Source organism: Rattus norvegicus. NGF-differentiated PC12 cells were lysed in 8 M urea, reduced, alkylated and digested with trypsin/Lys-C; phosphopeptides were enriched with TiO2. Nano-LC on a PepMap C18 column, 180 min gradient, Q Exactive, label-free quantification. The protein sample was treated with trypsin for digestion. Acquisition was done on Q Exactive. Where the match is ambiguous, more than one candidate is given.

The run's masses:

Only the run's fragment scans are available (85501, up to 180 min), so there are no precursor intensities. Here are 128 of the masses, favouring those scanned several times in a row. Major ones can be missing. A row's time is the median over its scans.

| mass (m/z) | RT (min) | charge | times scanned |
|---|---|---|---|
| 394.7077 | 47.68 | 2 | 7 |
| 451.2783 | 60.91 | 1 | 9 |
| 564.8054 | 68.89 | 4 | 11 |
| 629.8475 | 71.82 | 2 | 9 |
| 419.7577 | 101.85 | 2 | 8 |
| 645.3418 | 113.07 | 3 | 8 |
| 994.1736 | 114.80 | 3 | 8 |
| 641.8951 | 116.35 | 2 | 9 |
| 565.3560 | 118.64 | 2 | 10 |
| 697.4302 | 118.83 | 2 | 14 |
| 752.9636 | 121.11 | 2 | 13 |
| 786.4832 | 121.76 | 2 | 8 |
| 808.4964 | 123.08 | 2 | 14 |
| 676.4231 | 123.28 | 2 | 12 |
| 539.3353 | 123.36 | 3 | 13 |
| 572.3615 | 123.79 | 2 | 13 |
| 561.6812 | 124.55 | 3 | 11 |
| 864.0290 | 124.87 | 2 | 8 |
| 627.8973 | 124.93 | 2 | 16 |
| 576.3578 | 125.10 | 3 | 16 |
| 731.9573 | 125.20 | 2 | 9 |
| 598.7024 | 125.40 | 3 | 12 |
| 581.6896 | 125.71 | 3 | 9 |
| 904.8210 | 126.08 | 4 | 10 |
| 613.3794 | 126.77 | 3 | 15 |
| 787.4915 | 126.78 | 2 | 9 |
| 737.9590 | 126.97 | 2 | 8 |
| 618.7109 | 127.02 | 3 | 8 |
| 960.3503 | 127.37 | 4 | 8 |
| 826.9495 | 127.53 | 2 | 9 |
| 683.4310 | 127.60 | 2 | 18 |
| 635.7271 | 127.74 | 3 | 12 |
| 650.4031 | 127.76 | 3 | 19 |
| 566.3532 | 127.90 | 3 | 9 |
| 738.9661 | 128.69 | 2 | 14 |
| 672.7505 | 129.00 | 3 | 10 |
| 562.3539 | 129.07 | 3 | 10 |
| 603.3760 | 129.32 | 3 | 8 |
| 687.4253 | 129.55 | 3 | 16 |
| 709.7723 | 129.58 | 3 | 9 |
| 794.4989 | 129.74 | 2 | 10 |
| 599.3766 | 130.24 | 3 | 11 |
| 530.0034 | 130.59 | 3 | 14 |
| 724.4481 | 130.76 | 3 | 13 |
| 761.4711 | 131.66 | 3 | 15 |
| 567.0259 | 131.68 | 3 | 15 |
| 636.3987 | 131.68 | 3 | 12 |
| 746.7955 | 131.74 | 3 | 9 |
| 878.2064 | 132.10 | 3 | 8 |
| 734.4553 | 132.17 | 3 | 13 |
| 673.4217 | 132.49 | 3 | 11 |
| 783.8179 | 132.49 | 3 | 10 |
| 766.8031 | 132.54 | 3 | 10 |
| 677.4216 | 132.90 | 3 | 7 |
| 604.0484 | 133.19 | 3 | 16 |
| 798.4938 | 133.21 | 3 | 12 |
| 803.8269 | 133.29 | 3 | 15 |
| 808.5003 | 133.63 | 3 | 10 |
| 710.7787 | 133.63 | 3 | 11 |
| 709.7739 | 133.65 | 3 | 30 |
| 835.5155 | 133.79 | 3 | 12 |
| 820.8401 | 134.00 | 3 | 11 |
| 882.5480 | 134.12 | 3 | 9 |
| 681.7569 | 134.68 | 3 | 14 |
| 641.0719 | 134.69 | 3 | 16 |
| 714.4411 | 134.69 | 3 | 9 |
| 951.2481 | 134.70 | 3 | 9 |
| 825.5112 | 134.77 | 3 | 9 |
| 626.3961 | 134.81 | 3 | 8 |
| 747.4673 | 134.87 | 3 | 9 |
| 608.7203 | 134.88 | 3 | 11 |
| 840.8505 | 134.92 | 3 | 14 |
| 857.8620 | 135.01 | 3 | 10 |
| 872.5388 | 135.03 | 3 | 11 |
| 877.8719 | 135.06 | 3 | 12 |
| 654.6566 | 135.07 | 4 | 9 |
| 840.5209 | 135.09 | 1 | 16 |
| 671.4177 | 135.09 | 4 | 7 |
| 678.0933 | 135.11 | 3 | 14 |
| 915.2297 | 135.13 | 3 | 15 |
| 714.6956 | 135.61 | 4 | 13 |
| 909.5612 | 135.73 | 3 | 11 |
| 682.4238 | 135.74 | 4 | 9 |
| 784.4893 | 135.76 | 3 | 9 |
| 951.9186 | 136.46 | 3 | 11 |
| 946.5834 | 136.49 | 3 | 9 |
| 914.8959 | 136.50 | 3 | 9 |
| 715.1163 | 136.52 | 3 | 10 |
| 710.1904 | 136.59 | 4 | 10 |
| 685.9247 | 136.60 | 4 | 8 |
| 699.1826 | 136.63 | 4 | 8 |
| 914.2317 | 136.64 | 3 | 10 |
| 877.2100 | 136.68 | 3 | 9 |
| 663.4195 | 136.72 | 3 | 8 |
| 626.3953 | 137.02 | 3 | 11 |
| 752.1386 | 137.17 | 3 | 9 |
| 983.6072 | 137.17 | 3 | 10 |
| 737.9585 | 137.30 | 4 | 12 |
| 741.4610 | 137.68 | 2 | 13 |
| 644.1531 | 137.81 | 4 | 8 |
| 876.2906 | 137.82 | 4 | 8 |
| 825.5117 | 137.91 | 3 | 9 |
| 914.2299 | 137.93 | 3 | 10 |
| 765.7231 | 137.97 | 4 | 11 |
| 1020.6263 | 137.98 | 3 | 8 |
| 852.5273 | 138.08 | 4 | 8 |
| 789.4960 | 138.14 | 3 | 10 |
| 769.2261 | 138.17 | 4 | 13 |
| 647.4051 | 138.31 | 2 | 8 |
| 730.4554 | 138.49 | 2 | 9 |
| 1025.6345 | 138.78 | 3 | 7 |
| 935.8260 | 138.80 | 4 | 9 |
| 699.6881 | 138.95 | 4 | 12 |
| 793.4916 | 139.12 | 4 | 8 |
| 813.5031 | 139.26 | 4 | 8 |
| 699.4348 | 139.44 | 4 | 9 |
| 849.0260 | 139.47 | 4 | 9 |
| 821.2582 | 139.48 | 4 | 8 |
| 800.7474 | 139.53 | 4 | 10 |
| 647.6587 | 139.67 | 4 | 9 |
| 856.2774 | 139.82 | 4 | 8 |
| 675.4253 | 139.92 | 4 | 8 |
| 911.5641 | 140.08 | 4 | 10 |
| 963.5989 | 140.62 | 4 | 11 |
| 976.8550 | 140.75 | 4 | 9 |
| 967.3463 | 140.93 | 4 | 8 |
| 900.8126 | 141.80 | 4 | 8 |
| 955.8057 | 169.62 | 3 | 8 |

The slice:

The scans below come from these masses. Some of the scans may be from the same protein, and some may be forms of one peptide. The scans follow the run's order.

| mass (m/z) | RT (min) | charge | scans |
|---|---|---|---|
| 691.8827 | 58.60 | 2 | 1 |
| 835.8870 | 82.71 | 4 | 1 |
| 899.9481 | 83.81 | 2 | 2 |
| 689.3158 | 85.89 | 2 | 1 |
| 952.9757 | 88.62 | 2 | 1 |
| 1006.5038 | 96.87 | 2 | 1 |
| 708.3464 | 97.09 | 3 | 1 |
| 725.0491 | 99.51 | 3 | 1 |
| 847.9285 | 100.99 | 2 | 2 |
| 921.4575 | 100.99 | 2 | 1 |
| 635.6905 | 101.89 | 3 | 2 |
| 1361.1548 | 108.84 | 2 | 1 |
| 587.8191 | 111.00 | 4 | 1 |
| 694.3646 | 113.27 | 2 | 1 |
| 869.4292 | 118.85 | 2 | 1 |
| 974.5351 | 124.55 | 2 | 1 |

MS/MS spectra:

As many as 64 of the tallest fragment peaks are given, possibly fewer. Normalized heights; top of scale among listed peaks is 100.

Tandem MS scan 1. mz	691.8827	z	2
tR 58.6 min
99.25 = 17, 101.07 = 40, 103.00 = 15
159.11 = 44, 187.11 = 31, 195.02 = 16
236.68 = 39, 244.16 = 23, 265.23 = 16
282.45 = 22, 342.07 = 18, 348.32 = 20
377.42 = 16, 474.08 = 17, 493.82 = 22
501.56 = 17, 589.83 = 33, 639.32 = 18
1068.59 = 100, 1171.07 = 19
What each peak is: immonium Q = 101.07, a2 = 159.11, b2 = 187.11, y2 = 244.16, y10-H2O++ = 589.83, y9 = 1068.59
Peptide call: SVQPISEERIPK (90%)
Source protein: Septin-9 (Septin9, Q9QZR6)

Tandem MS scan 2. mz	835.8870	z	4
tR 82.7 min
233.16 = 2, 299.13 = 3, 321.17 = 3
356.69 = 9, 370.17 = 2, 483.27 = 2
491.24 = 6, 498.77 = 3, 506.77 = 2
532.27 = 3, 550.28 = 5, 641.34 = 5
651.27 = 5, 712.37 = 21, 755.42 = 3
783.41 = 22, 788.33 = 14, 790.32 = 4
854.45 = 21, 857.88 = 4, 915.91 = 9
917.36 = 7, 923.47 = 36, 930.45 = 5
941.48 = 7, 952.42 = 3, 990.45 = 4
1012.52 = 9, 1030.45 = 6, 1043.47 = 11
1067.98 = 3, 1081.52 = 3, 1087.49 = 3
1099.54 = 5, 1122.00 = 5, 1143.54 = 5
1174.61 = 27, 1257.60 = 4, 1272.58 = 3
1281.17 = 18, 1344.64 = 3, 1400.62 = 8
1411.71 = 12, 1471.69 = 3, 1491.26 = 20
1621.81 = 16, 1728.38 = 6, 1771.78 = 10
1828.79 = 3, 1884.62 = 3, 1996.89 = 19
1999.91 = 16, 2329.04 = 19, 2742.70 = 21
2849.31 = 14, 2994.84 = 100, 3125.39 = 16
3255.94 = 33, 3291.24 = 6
What each peak is: b7++ = 321.17, b8++ = 356.69, b5 = 483.27, y4 = 491.24, b12++ = 506.77, b13++ = 550.28, b7 = 641.34, y5 = 651.27, b8 = 712.37, a9 = 755.42, b9 = 783.41, y6 = 788.33, b10 = 854.45, y15++ = 857.88, y7 = 917.36, b11-H2O = 923.47, b11 = 941.48, y19-NH3++ = 990.45, b12 = 1012.52, y8 = 1030.45, b13-H2O = 1081.52, b13 = 1099.54, y9 = 1143.54, b15 = 1257.60, y10 = 1272.58, b16 = 1344.64, y11 = 1400.62, y12 = 1471.69, y16 = 1771.78, y17 = 1828.79, y19 = 1996.89, y23 = 2329.04
Peptide call: RPAASSAAAASASASSPAGGGGEAQELLEHC[+57.0215]GVC[+57.0215]R (99%)
Source protein: Transcription intermediary factor 1-beta (Trim28, O08629)

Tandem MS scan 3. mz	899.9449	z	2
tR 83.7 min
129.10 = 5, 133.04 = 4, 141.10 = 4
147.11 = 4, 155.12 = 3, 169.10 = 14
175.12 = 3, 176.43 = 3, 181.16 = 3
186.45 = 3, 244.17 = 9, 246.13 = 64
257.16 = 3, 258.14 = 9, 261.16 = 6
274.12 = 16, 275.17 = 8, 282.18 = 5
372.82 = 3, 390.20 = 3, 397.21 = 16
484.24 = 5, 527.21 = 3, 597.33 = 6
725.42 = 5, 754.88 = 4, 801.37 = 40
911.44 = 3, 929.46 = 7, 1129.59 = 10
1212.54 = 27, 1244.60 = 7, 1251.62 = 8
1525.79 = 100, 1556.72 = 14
What each peak is: y1-H2O = 129.10, a1 = 133.04, internal-PA-CO = 141.10, y1 = 147.11, internal-PA = 169.10, a2 = 246.13, y2-H2O = 257.16, y2-NH3 = 258.14, b2 = 274.12, y2 = 275.17, internal-IPA = 282.18, y3 = 390.20, internal-PALD = 397.21, internal-PALDS = 484.24, internal-PANED = 527.21, internal-PALDSL = 597.33, y14-NH3++ = 754.88, y7 = 801.37, y8-H2O = 911.44, y8 = 929.46, y10 = 1129.59, y11 = 1244.60, y14 = 1525.79
Peptide call: C[+57.0215]IPALDSLKPANEDQK (90%)
Source protein: 60 kDa heat shock protein, mitochondrial (Hspd1, P63039)

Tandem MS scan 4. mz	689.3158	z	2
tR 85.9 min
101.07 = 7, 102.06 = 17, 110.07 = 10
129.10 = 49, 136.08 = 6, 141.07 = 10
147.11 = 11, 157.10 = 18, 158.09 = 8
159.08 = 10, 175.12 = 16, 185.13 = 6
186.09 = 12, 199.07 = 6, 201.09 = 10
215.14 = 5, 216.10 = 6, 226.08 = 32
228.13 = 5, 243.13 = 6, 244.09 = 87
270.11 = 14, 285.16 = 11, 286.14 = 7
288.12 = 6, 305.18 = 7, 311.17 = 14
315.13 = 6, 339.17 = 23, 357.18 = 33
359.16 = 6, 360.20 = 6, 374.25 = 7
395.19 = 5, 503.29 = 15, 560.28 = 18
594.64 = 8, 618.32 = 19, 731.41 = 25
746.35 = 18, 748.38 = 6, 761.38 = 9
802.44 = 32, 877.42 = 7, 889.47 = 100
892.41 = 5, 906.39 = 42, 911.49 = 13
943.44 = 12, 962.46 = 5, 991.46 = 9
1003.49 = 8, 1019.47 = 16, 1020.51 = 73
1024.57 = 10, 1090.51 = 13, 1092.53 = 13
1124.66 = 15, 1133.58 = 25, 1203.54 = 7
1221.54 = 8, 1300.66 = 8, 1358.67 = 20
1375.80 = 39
What each peak is: immonium Q = 101.07, immonium E = 102.06, b2-H2O = 141.07, y1-NH3 = 158.09, b2 = 159.08, y1 = 175.12, b3-H2O = 270.11, b3 = 288.12, b4 = 359.16, y3 = 360.20, y5 = 560.28, y6 = 746.35, y7 = 906.39, y8 = 1019.47, y9 = 1090.51
Peptide call: GTEALC[+57.0215]WAEGQR (99%)
Source protein: U3 small nucleolar RNA-associated protein 4 homolog (Utp4, Q5I0C9)
Likely interfering peptide: ENLMSALDEARK [z=2] - y1 = 147.11, b2 = 244.09, b3 = 357.18, y3 = 374.25, y4 = 503.29, y5 = 618.32, y6 = 731.41, y7 = 802.44, y8 = 889.47, y9 = 1020.51

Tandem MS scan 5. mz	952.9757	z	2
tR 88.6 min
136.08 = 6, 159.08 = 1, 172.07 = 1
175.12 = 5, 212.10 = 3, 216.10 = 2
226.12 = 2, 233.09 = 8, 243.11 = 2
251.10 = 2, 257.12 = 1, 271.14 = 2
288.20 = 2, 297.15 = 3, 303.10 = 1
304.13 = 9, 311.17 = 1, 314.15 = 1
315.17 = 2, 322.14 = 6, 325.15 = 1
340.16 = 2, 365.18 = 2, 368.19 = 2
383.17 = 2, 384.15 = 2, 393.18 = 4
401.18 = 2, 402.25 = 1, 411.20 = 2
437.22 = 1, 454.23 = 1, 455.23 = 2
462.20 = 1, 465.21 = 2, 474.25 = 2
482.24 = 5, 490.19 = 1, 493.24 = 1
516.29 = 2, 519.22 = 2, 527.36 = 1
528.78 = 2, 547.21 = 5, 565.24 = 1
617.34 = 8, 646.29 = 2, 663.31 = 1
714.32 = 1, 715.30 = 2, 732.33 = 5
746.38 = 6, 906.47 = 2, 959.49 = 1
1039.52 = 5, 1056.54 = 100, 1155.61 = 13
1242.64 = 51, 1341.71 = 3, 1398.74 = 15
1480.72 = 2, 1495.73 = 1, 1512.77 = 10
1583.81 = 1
What each peak is: immonium Y = 136.08, internal-SA = 159.08, internal-NG = 172.07, y1 = 175.12, internal-PN = 212.10, internal-TN = 216.10, b2-H2O = 233.09, internal-ANG = 243.11, b2 = 251.10, internal-AAN = 257.12, internal-NGV = 271.14, y2 = 288.20, b3-H2O = 304.13, internal-VPN = 311.17, internal-AANG = 314.15, b3 = 322.14, a4 = 365.18, b4 = 393.18, y3 = 402.25, b5-NH3 = 490.19, y4 = 516.29, y9++ = 528.78, b6-NH3 = 547.21, y5 = 617.34, b7 = 663.31, b8-H2O = 732.33, y6 = 746.38, y8 = 959.49, y9-NH3 = 1039.52, y9 = 1056.54, y10 = 1155.61, y11 = 1242.64, y12 = 1341.71, y13 = 1398.74, y14 = 1512.77, y15 = 1583.81
Peptide call: YSAANGVSVPNVETNNLR (99%)
Source protein: PVR cell adhesion molecule (Pvr, A6J8V8)

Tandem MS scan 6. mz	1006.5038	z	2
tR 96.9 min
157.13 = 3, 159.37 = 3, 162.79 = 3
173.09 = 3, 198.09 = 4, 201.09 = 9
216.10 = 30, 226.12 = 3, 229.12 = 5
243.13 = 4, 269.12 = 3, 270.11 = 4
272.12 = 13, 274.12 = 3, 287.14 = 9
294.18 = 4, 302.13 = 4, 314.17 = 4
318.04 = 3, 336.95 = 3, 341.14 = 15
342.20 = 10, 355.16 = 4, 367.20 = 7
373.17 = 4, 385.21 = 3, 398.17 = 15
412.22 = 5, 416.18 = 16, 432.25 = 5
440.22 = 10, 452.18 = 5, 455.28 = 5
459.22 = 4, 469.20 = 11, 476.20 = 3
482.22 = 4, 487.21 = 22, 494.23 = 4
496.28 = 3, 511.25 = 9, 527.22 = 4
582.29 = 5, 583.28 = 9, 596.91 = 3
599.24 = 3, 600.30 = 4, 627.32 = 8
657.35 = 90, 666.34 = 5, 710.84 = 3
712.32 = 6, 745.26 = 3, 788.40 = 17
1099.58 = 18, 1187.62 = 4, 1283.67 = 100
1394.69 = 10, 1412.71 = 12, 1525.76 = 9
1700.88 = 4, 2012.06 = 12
What each peak is: internal-TA = 173.09, b2-H2O = 198.09, internal-AE = 201.09, b2 = 216.10, internal-PQ = 226.12, internal-LE = 243.13, b3-H2O = 269.12, b3-NH3 = 270.11, internal-AEA = 272.12, b3 = 287.14, internal-TAE = 302.13, internal-EAL = 314.17, internal-PQD = 341.14, internal-TAEA = 373.17, internal-AEAL = 385.21, b4-H2O = 398.17, b4 = 416.18, y4 = 432.25, internal-PQDV = 440.22, a5 = 459.22, b5-H2O = 469.20, b5 = 487.21, internal-PSPTL = 496.28, internal-PQDVA = 511.25, b6-H2O = 582.29, b6-NH3 = 583.28, b6 = 600.30, internal-PSPTLM = 627.32, y6 = 657.35, b7-NH3 = 712.32, y7 = 788.40, y10 = 1099.58, y12 = 1283.67, y13-H2O = 1394.69, y13 = 1412.71
Peptide call: NTAEALEPSPTLMPQDVAK (99%)
Source protein: PVR cell adhesion molecule (Pvr, A6J8V8)

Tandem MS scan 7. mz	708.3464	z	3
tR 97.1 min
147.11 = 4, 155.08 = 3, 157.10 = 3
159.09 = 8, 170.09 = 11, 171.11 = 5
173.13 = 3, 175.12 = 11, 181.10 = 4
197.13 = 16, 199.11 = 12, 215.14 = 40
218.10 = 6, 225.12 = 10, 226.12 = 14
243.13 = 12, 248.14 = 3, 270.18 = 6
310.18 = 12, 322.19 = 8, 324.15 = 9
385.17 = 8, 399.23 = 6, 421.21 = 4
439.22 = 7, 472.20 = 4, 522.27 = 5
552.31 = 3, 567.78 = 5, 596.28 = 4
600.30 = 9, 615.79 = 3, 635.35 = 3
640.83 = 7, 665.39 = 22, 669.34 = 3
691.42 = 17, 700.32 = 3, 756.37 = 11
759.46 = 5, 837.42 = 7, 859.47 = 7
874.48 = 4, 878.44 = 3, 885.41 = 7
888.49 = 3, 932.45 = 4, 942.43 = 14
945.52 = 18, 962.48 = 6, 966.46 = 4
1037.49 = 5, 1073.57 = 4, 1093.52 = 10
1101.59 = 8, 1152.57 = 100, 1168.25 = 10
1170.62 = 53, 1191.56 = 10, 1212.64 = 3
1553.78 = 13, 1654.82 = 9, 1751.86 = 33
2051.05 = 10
What each peak is: internal-LG = 171.11, y1 = 175.12, internal-PT-H2O = 181.10, internal-PT = 199.11, a2 = 215.14, b2-H2O = 225.12, y3++ = 226.12, b2 = 243.13, y2 = 322.19, internal-PTAD = 385.17, internal-PTADS = 472.20, y4 = 522.27, y10-H2O++ = 567.78, internal-PTADSK = 600.30, y11++ = 640.83, y5 = 669.34, y6 = 756.37, y7 = 885.41, y17-NH3++ = 932.45, y8 = 942.43, b18-NH3++ = 966.46, y9-H2O = 1037.49, y10 = 1152.57, y14 = 1553.78, y15 = 1654.82, y16 = 1751.86
Peptide call: ELEPTADSKPLGESFAEFR (99%)
Source protein: Synergin gamma (Synrg, Q9JKC9)

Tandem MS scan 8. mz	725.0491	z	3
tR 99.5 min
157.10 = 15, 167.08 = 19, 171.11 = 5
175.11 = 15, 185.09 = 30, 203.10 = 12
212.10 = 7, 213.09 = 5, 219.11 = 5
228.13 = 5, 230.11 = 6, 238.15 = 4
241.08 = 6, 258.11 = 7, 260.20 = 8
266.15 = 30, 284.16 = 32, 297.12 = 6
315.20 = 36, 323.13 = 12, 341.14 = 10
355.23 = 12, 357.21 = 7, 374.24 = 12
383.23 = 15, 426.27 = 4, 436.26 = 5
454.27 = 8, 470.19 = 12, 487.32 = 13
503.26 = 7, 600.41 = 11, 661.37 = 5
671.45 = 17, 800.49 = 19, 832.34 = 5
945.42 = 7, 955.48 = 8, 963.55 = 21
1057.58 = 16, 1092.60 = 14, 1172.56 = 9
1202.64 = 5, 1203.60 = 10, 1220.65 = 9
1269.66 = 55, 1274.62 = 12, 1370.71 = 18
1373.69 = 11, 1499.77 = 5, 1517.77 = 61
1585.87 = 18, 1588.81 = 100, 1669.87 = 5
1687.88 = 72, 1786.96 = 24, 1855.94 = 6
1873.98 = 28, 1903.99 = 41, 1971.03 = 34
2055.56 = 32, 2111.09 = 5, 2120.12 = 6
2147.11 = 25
What each peak is: internal-VG = 157.10, internal-VA = 171.11, a2 = 175.11, b2-H2O = 185.09, b2 = 203.10, internal-PD = 213.09, internal-AF = 219.11, internal-PSV-H2O = 266.15, internal-PSV = 284.16, y3 = 315.20, internal-SVVA = 357.21, internal-PSVV = 383.23, internal-PSVVA = 454.27, y5 = 503.26, y10 = 1057.58, y12 = 1269.66, y13 = 1370.71, y14-H2O = 1499.77, y14 = 1517.77, y15 = 1588.81, y16-H2O = 1669.87, y16 = 1687.88, y17 = 1786.96, y18 = 1873.98, y19 = 1971.03
Peptide call: TTPSVVAFTPDGERLVGMPAK (99%)
Source protein: Stress-70 protein, mitochondrial (Hspa9, P48721)
Likely interfering peptide: QTQEYEALLNIK [z=2] - b2 = 230.11, y2 = 260.20, y3 = 374.24, y4 = 487.32, y5 = 600.41, y6 = 671.45, y7 = 800.49, y8 = 963.55, y9 = 1092.60, y10 = 1220.65

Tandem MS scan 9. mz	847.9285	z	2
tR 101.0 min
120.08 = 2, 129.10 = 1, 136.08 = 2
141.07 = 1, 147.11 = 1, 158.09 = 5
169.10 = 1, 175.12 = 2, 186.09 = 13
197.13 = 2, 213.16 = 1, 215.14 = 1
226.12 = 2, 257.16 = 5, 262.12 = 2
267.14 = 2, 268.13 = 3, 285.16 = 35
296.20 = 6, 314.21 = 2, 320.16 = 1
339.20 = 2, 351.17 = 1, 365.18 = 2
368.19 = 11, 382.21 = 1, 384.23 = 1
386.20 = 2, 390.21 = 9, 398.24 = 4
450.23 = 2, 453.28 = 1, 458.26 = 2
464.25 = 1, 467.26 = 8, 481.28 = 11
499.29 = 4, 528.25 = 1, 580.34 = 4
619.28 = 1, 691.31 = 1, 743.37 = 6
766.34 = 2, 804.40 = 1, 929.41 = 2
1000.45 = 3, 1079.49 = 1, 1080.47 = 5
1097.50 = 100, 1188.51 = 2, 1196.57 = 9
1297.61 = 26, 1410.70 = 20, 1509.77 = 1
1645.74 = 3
What each peak is: immonium F = 120.08, immonium Y = 136.08, a2 = 158.09, internal-PA = 169.10, y1 = 175.12, b2 = 186.09, internal-VP = 197.13, internal-VI = 213.16, internal-IT = 215.14, a3 = 257.16, internal-FN = 262.12, b3-H2O = 267.14, b3-NH3 = 268.13, b3 = 285.16, internal-VIT-H2O = 296.20, internal-VIT = 314.21, y3 = 390.21, b4 = 398.24, b5-H2O = 481.28, b5 = 499.29, b6-H2O = 580.34, y5 = 619.28, y6 = 766.34, y7 = 929.41, y8 = 1000.45, y9-H2O = 1079.49, y9-NH3 = 1080.47, y9 = 1097.50, y10 = 1196.57, y11 = 1297.61, y12 = 1410.70, y13 = 1509.77
Peptide call: NAVITVPAYFNDSQR (99%)
Source protein: Stress-70 protein, mitochondrial (Hspa9, P48721) (or a close relative)

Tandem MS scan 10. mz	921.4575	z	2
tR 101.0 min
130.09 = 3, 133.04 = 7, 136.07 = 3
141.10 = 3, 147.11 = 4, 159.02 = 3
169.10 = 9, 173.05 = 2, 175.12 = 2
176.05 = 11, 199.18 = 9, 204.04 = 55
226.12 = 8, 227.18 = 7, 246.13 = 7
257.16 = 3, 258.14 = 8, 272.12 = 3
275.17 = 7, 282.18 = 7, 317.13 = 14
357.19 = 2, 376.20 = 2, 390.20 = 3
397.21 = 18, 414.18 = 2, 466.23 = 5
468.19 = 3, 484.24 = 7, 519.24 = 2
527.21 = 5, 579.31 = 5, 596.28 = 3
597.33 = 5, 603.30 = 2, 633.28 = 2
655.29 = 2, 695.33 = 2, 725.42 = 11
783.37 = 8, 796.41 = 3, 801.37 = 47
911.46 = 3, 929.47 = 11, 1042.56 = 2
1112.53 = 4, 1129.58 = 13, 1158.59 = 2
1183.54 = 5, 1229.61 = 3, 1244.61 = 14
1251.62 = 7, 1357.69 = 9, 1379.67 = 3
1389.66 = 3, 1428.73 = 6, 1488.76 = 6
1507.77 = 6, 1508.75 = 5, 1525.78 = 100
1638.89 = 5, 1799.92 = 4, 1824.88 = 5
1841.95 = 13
Against scan 3, the neutral mass is about 43.03 Da heavier. Recurring here: that scan's y1, y2, y3, y7, y8, y10, y11 and y14.
What each peak is: y1-NH3 = 130.09, immonium C(cam) = 133.04, internal-PA-CO = 141.10, y1 = 147.11, internal-PA = 169.10, a1 = 176.05, b1 = 204.04, y2-H2O = 257.16, y2-NH3 = 258.14, y2 = 275.17, internal-IPA = 282.18, b2 = 317.13, y3 = 390.20, internal-PALD = 397.21, b3 = 414.18, internal-PALDS = 484.24, y4 = 519.24, y5 = 633.28, y7-H2O = 783.37, y7 = 801.37, y8-H2O = 911.46, y8 = 929.47, y9 = 1042.56, y10 = 1129.58, y11 = 1244.61, y12 = 1357.69, y13 = 1428.73, y14-H2O = 1507.77, y14-NH3 = 1508.75, y14 = 1525.78, y15 = 1638.89
Peptide call: [+43.0058]-C[+57.0215]IPALDSLKPANEDQK (90%)
Source protein: 60 kDa heat shock protein, mitochondrial (Hspd1, P63039)

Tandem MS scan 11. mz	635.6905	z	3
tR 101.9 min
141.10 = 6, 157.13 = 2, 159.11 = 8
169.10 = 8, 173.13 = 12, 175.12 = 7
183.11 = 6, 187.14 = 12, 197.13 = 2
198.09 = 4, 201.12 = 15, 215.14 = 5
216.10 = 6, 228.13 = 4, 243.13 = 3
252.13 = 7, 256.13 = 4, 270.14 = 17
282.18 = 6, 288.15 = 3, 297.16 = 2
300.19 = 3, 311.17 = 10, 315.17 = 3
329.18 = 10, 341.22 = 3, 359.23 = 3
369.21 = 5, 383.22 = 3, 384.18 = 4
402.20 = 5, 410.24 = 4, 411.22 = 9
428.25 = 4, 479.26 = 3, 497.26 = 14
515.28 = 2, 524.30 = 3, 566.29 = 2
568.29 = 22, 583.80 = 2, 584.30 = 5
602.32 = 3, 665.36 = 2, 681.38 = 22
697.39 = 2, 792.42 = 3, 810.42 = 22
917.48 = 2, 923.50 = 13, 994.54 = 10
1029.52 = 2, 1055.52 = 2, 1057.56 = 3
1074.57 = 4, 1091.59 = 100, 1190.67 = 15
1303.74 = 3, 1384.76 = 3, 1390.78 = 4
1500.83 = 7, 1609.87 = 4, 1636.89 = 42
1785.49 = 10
What each peak is: internal-PA-CO = 141.10, internal-PA = 169.10, a2 = 173.13, y1 = 175.12, b2-H2O = 183.11, internal-VP = 197.13, internal-QS-H2O = 198.09, b2 = 201.12, internal-LE-CO = 215.14, internal-QS = 216.10, internal-VQ = 228.13, internal-LE = 243.13, b3-H2O = 270.14, internal-PAL = 282.18, b3 = 288.15, internal-SVQ-H2O = 297.16, internal-SIV = 300.19, internal-QSI-H2O = 311.17, internal-SVQ = 315.17, internal-QSI = 329.18, b4-H2O = 369.21, internal-SSVQ = 402.20, internal-PALE = 411.22, internal-VQSI = 428.25, y4 = 497.26, b5 = 515.28, internal-PALEI = 524.30, y5 = 568.29, b6-H2O = 584.30, b6 = 602.32, y6 = 681.38, b7-H2O = 697.39, y7-H2O = 792.42, y7 = 810.42, y8 = 923.50, y9 = 994.54, y10-NH3 = 1074.57, y10 = 1091.59, y11 = 1190.67, y12 = 1303.74, y13 = 1390.78, y14-H2O = 1500.83
Peptide call: ISSVQSIVPALEIANAHR (99%)
Source protein: 60 kDa heat shock protein, mitochondrial (Hspd1, P63039)

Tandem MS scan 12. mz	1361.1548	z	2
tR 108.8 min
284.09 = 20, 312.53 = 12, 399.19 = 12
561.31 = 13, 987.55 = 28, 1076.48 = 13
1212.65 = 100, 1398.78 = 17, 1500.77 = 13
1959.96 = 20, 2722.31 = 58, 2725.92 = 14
What each peak is: b3-H2O = 284.09, y4 = 561.31, y8 = 987.55, y10 = 1212.65, y17 = 1959.96
Peptide call: EGDAFELTC[+57.0215]EATGKPQPVMVTWVR (60%)
Source protein: Cell adhesion molecule 1 (Cadm1, Q6AYP5), if the peptide is right

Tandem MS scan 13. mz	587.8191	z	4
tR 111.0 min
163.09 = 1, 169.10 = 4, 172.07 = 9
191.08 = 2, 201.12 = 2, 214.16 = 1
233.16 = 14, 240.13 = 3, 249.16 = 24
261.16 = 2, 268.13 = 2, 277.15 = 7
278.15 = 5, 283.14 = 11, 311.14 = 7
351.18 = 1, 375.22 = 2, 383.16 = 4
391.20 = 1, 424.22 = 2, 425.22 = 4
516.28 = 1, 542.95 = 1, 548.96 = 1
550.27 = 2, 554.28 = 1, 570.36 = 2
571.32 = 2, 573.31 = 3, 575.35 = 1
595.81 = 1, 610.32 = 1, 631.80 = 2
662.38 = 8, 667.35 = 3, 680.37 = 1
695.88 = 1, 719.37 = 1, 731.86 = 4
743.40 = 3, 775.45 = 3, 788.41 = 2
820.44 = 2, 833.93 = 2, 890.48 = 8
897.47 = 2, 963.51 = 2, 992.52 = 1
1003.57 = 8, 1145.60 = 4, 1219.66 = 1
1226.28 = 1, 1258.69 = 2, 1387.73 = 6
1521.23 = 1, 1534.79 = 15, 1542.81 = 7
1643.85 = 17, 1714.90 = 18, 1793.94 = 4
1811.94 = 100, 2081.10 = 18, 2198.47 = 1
What each peak is: internal-PA = 169.10, internal-SL = 201.12, internal-FI-CO = 233.16, a2 = 249.16, internal-FI = 261.16, b2 = 277.15, y2 = 278.15, internal-YF-CO = 283.14, internal-YF = 311.14, b3 = 424.22, y3 = 425.22, y5 = 667.35, y12++ = 743.40, y16-H2O++ = 897.47, y8 = 992.52, y13 = 1542.81, y14 = 1643.85, y15 = 1714.90, y16-H2O = 1793.94, y16 = 1811.94
Peptide call: LYFIPATGHSLRPLDIEFMK (99%)
Source protein: Septin-9 (Septin9, Q9QZR6)

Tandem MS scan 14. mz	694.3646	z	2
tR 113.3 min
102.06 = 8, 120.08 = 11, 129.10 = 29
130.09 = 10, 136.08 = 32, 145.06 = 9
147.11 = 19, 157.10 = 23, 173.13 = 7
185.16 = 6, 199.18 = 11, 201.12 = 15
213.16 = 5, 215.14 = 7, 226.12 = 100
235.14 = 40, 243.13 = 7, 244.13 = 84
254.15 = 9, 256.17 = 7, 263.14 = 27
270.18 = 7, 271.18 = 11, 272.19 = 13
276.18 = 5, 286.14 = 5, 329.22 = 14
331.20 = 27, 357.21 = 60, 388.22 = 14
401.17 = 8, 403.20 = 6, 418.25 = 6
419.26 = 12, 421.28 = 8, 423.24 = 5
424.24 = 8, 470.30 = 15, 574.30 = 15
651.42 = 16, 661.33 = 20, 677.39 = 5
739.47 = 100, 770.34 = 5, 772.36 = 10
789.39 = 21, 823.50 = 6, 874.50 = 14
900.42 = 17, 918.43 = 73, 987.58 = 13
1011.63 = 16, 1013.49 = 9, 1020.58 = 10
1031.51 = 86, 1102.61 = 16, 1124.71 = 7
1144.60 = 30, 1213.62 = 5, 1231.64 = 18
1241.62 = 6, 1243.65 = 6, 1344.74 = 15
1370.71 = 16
What each peak is: immonium E = 102.06, y1-H2O = 129.10, y1-NH3 = 130.09, b1 = 145.06, y1 = 147.11, internal-VI-CO = 185.16, internal-VI = 213.16, internal-IE-CO = 215.14, b2-H2O = 226.12, internal-IE = 243.13, b2 = 244.13, a3 = 329.22, y3 = 331.20, b3 = 357.21, y4 = 388.22, b4 = 470.30, y5 = 574.30, y6 = 661.33, y7-NH3 = 772.36, y7 = 789.39, y8-H2O = 900.42, y8 = 918.43, y9 = 1031.51, y10 = 1144.60, a11 = 1213.62, b11 = 1241.62
Peptide call: [+43.0058]-TVIIEQSWGSPK (90%)
Source protein: 60 kDa heat shock protein, mitochondrial (Hspd1, P63039)

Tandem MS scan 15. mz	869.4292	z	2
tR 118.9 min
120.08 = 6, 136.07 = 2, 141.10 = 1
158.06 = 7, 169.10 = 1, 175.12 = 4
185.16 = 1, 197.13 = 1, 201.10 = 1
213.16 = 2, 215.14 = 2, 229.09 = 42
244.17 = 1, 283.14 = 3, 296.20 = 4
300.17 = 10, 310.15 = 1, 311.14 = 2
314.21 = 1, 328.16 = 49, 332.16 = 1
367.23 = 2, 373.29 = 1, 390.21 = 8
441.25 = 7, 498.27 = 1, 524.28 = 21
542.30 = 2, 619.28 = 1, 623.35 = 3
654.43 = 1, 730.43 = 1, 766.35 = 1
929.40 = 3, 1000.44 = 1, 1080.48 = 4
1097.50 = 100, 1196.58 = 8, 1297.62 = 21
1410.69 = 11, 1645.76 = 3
Against scan 9, this peptide measures about 43.00 Da heavier. The peaks in common include scan 9's y5, y6, y7, y8, y9, y10, y11 and y12. Shifted by that mass: scan 9's b2 to 229.09, b3 to 328.16, b4 to 441.25, b5 to 542.30.
What each peak is: immonium F = 120.08, immonium Y = 136.07, internal-PA-CO = 141.10, b1 = 158.06, internal-PA = 169.10, y1 = 175.12, internal-VI-CO = 185.16, internal-VP = 197.13, a2 = 201.10, internal-VI = 213.16, internal-IT = 215.14, b2 = 229.09, internal-VIT-H2O = 296.20, a3 = 300.17, b3-H2O = 310.15, b3-NH3 = 311.14, internal-VIT = 314.21, b3 = 328.16, internal-PAY = 332.16, y3 = 390.21, b4 = 441.25, b5-H2O = 524.28, b5 = 542.30, y5 = 619.28, b6-H2O = 623.35, y6 = 766.35, y7 = 929.40, y8 = 1000.44, y9-NH3 = 1080.48, y9 = 1097.50, y10 = 1196.58, y11 = 1297.62, y12 = 1410.69
Peptide call: [+43.0058]-NAVITVPAYFNDSQR (90%)
Source protein: Stress-70 protein, mitochondrial (Hspa9, P48721) (or a close relative)

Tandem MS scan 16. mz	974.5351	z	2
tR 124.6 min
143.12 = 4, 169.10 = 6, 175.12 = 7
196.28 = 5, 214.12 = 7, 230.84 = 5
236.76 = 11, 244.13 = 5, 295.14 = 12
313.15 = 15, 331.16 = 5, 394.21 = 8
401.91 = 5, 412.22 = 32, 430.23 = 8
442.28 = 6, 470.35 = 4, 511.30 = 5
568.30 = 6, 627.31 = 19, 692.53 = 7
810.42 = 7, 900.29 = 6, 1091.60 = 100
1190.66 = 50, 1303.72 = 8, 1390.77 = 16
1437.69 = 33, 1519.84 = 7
Relative to scan 11, this peptide measures about 43.01 Da heavier. Recurring here: scan 11's y1, y5, y7, y10, y11, y12 and y13. Shifted by that mass: scan 11's b2 to 244.13, b3 to 331.16.
What each peak is: internal-PA = 169.10, y1 = 175.12, b2 = 244.13, b3-H2O = 313.15, b3 = 331.16, b4-H2O = 412.22, b4 = 430.23, y5 = 568.30, b6-H2O = 627.31, y7 = 810.42, y10 = 1091.60, y11 = 1190.66, y12 = 1303.72, y13 = 1390.77
Peptide call: [+43.0058]-ISSVQSIVPALEIANAHR (85%)
Source protein: 60 kDa heat shock protein, mitochondrial (Hspd1, P63039)

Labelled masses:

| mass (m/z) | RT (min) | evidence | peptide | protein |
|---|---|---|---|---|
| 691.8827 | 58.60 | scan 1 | SVQPISEERIPK | Septin9 |
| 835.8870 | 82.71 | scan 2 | RPAASSAAAASASASSPAGGGGEAQELLEHC[+57.0215]GVC[+57.0215]R | Trim28 |
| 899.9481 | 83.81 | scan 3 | C[+57.0215]IPALDSLKPANEDQK | Hspd1 |
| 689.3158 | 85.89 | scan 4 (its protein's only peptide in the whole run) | GTEALC[+57.0215]WAEGQR | Utp4 (rests on one peptide) |
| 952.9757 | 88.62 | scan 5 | YSAANGVSVPNVETNNLR | Pvr |
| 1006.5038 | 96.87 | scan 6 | NTAEALEPSPTLMPQDVAK | Pvr |
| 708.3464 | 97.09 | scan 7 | ELEPTADSKPLGESFAEFR | Synrg |
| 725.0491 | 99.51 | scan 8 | TTPSVVAFTPDGERLVGMPAK | Hspa9 |
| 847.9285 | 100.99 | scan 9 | NAVITVPAYFNDSQR | Hspa9 (or a close relative) |
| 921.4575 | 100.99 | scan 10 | [+43.0058]-C[+57.0215]IPALDSLKPANEDQK | Hspd1 |
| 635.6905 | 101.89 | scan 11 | ISSVQSIVPALEIANAHR | Hspd1 |
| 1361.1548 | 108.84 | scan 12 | EGDAFELTC[+57.0215]EATGKPQPVMVTWVR (uncertain) | Cadm1, if the peptide is right |
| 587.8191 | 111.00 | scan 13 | LYFIPATGHSLRPLDIEFMK | Septin9 |
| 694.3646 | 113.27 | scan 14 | [+43.0058]-TVIIEQSWGSPK | Hspd1 |
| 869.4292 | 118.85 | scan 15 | [+43.0058]-NAVITVPAYFNDSQR | Hspa9 (or a close relative) |
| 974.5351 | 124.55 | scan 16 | [+43.0058]-ISSVQSIVPALEIANAHR | Hspd1 |

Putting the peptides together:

- Scans 1 and 13: 2 peptides of Septin-9 (Septin9, Q9QZR6). These scans cover residues 307-318 and 392-411 of its 564 residues.
- Scans 3, 10, 11, 14 and 16: 3 peptides of 60 kDa heat shock protein, mitochondrial (Hspd1, P63039). These scans cover residues 61-72, 251-268 and 447-462 of its 573 residues.
- Scans 5 and 6: 2 peptides of PVR cell adhesion molecule (Pvr, A6J8V8). These scans cover residues 154-172 and 395-412 of its 412 residues.
- Scans 8, 9 and 15: 2 peptides of Stress-70 protein, mitochondrial (Hspa9, P48721). These scans cover residues 86-106 and 188-202 of its 679 residues. 1 of the peptides could also come from a close relative.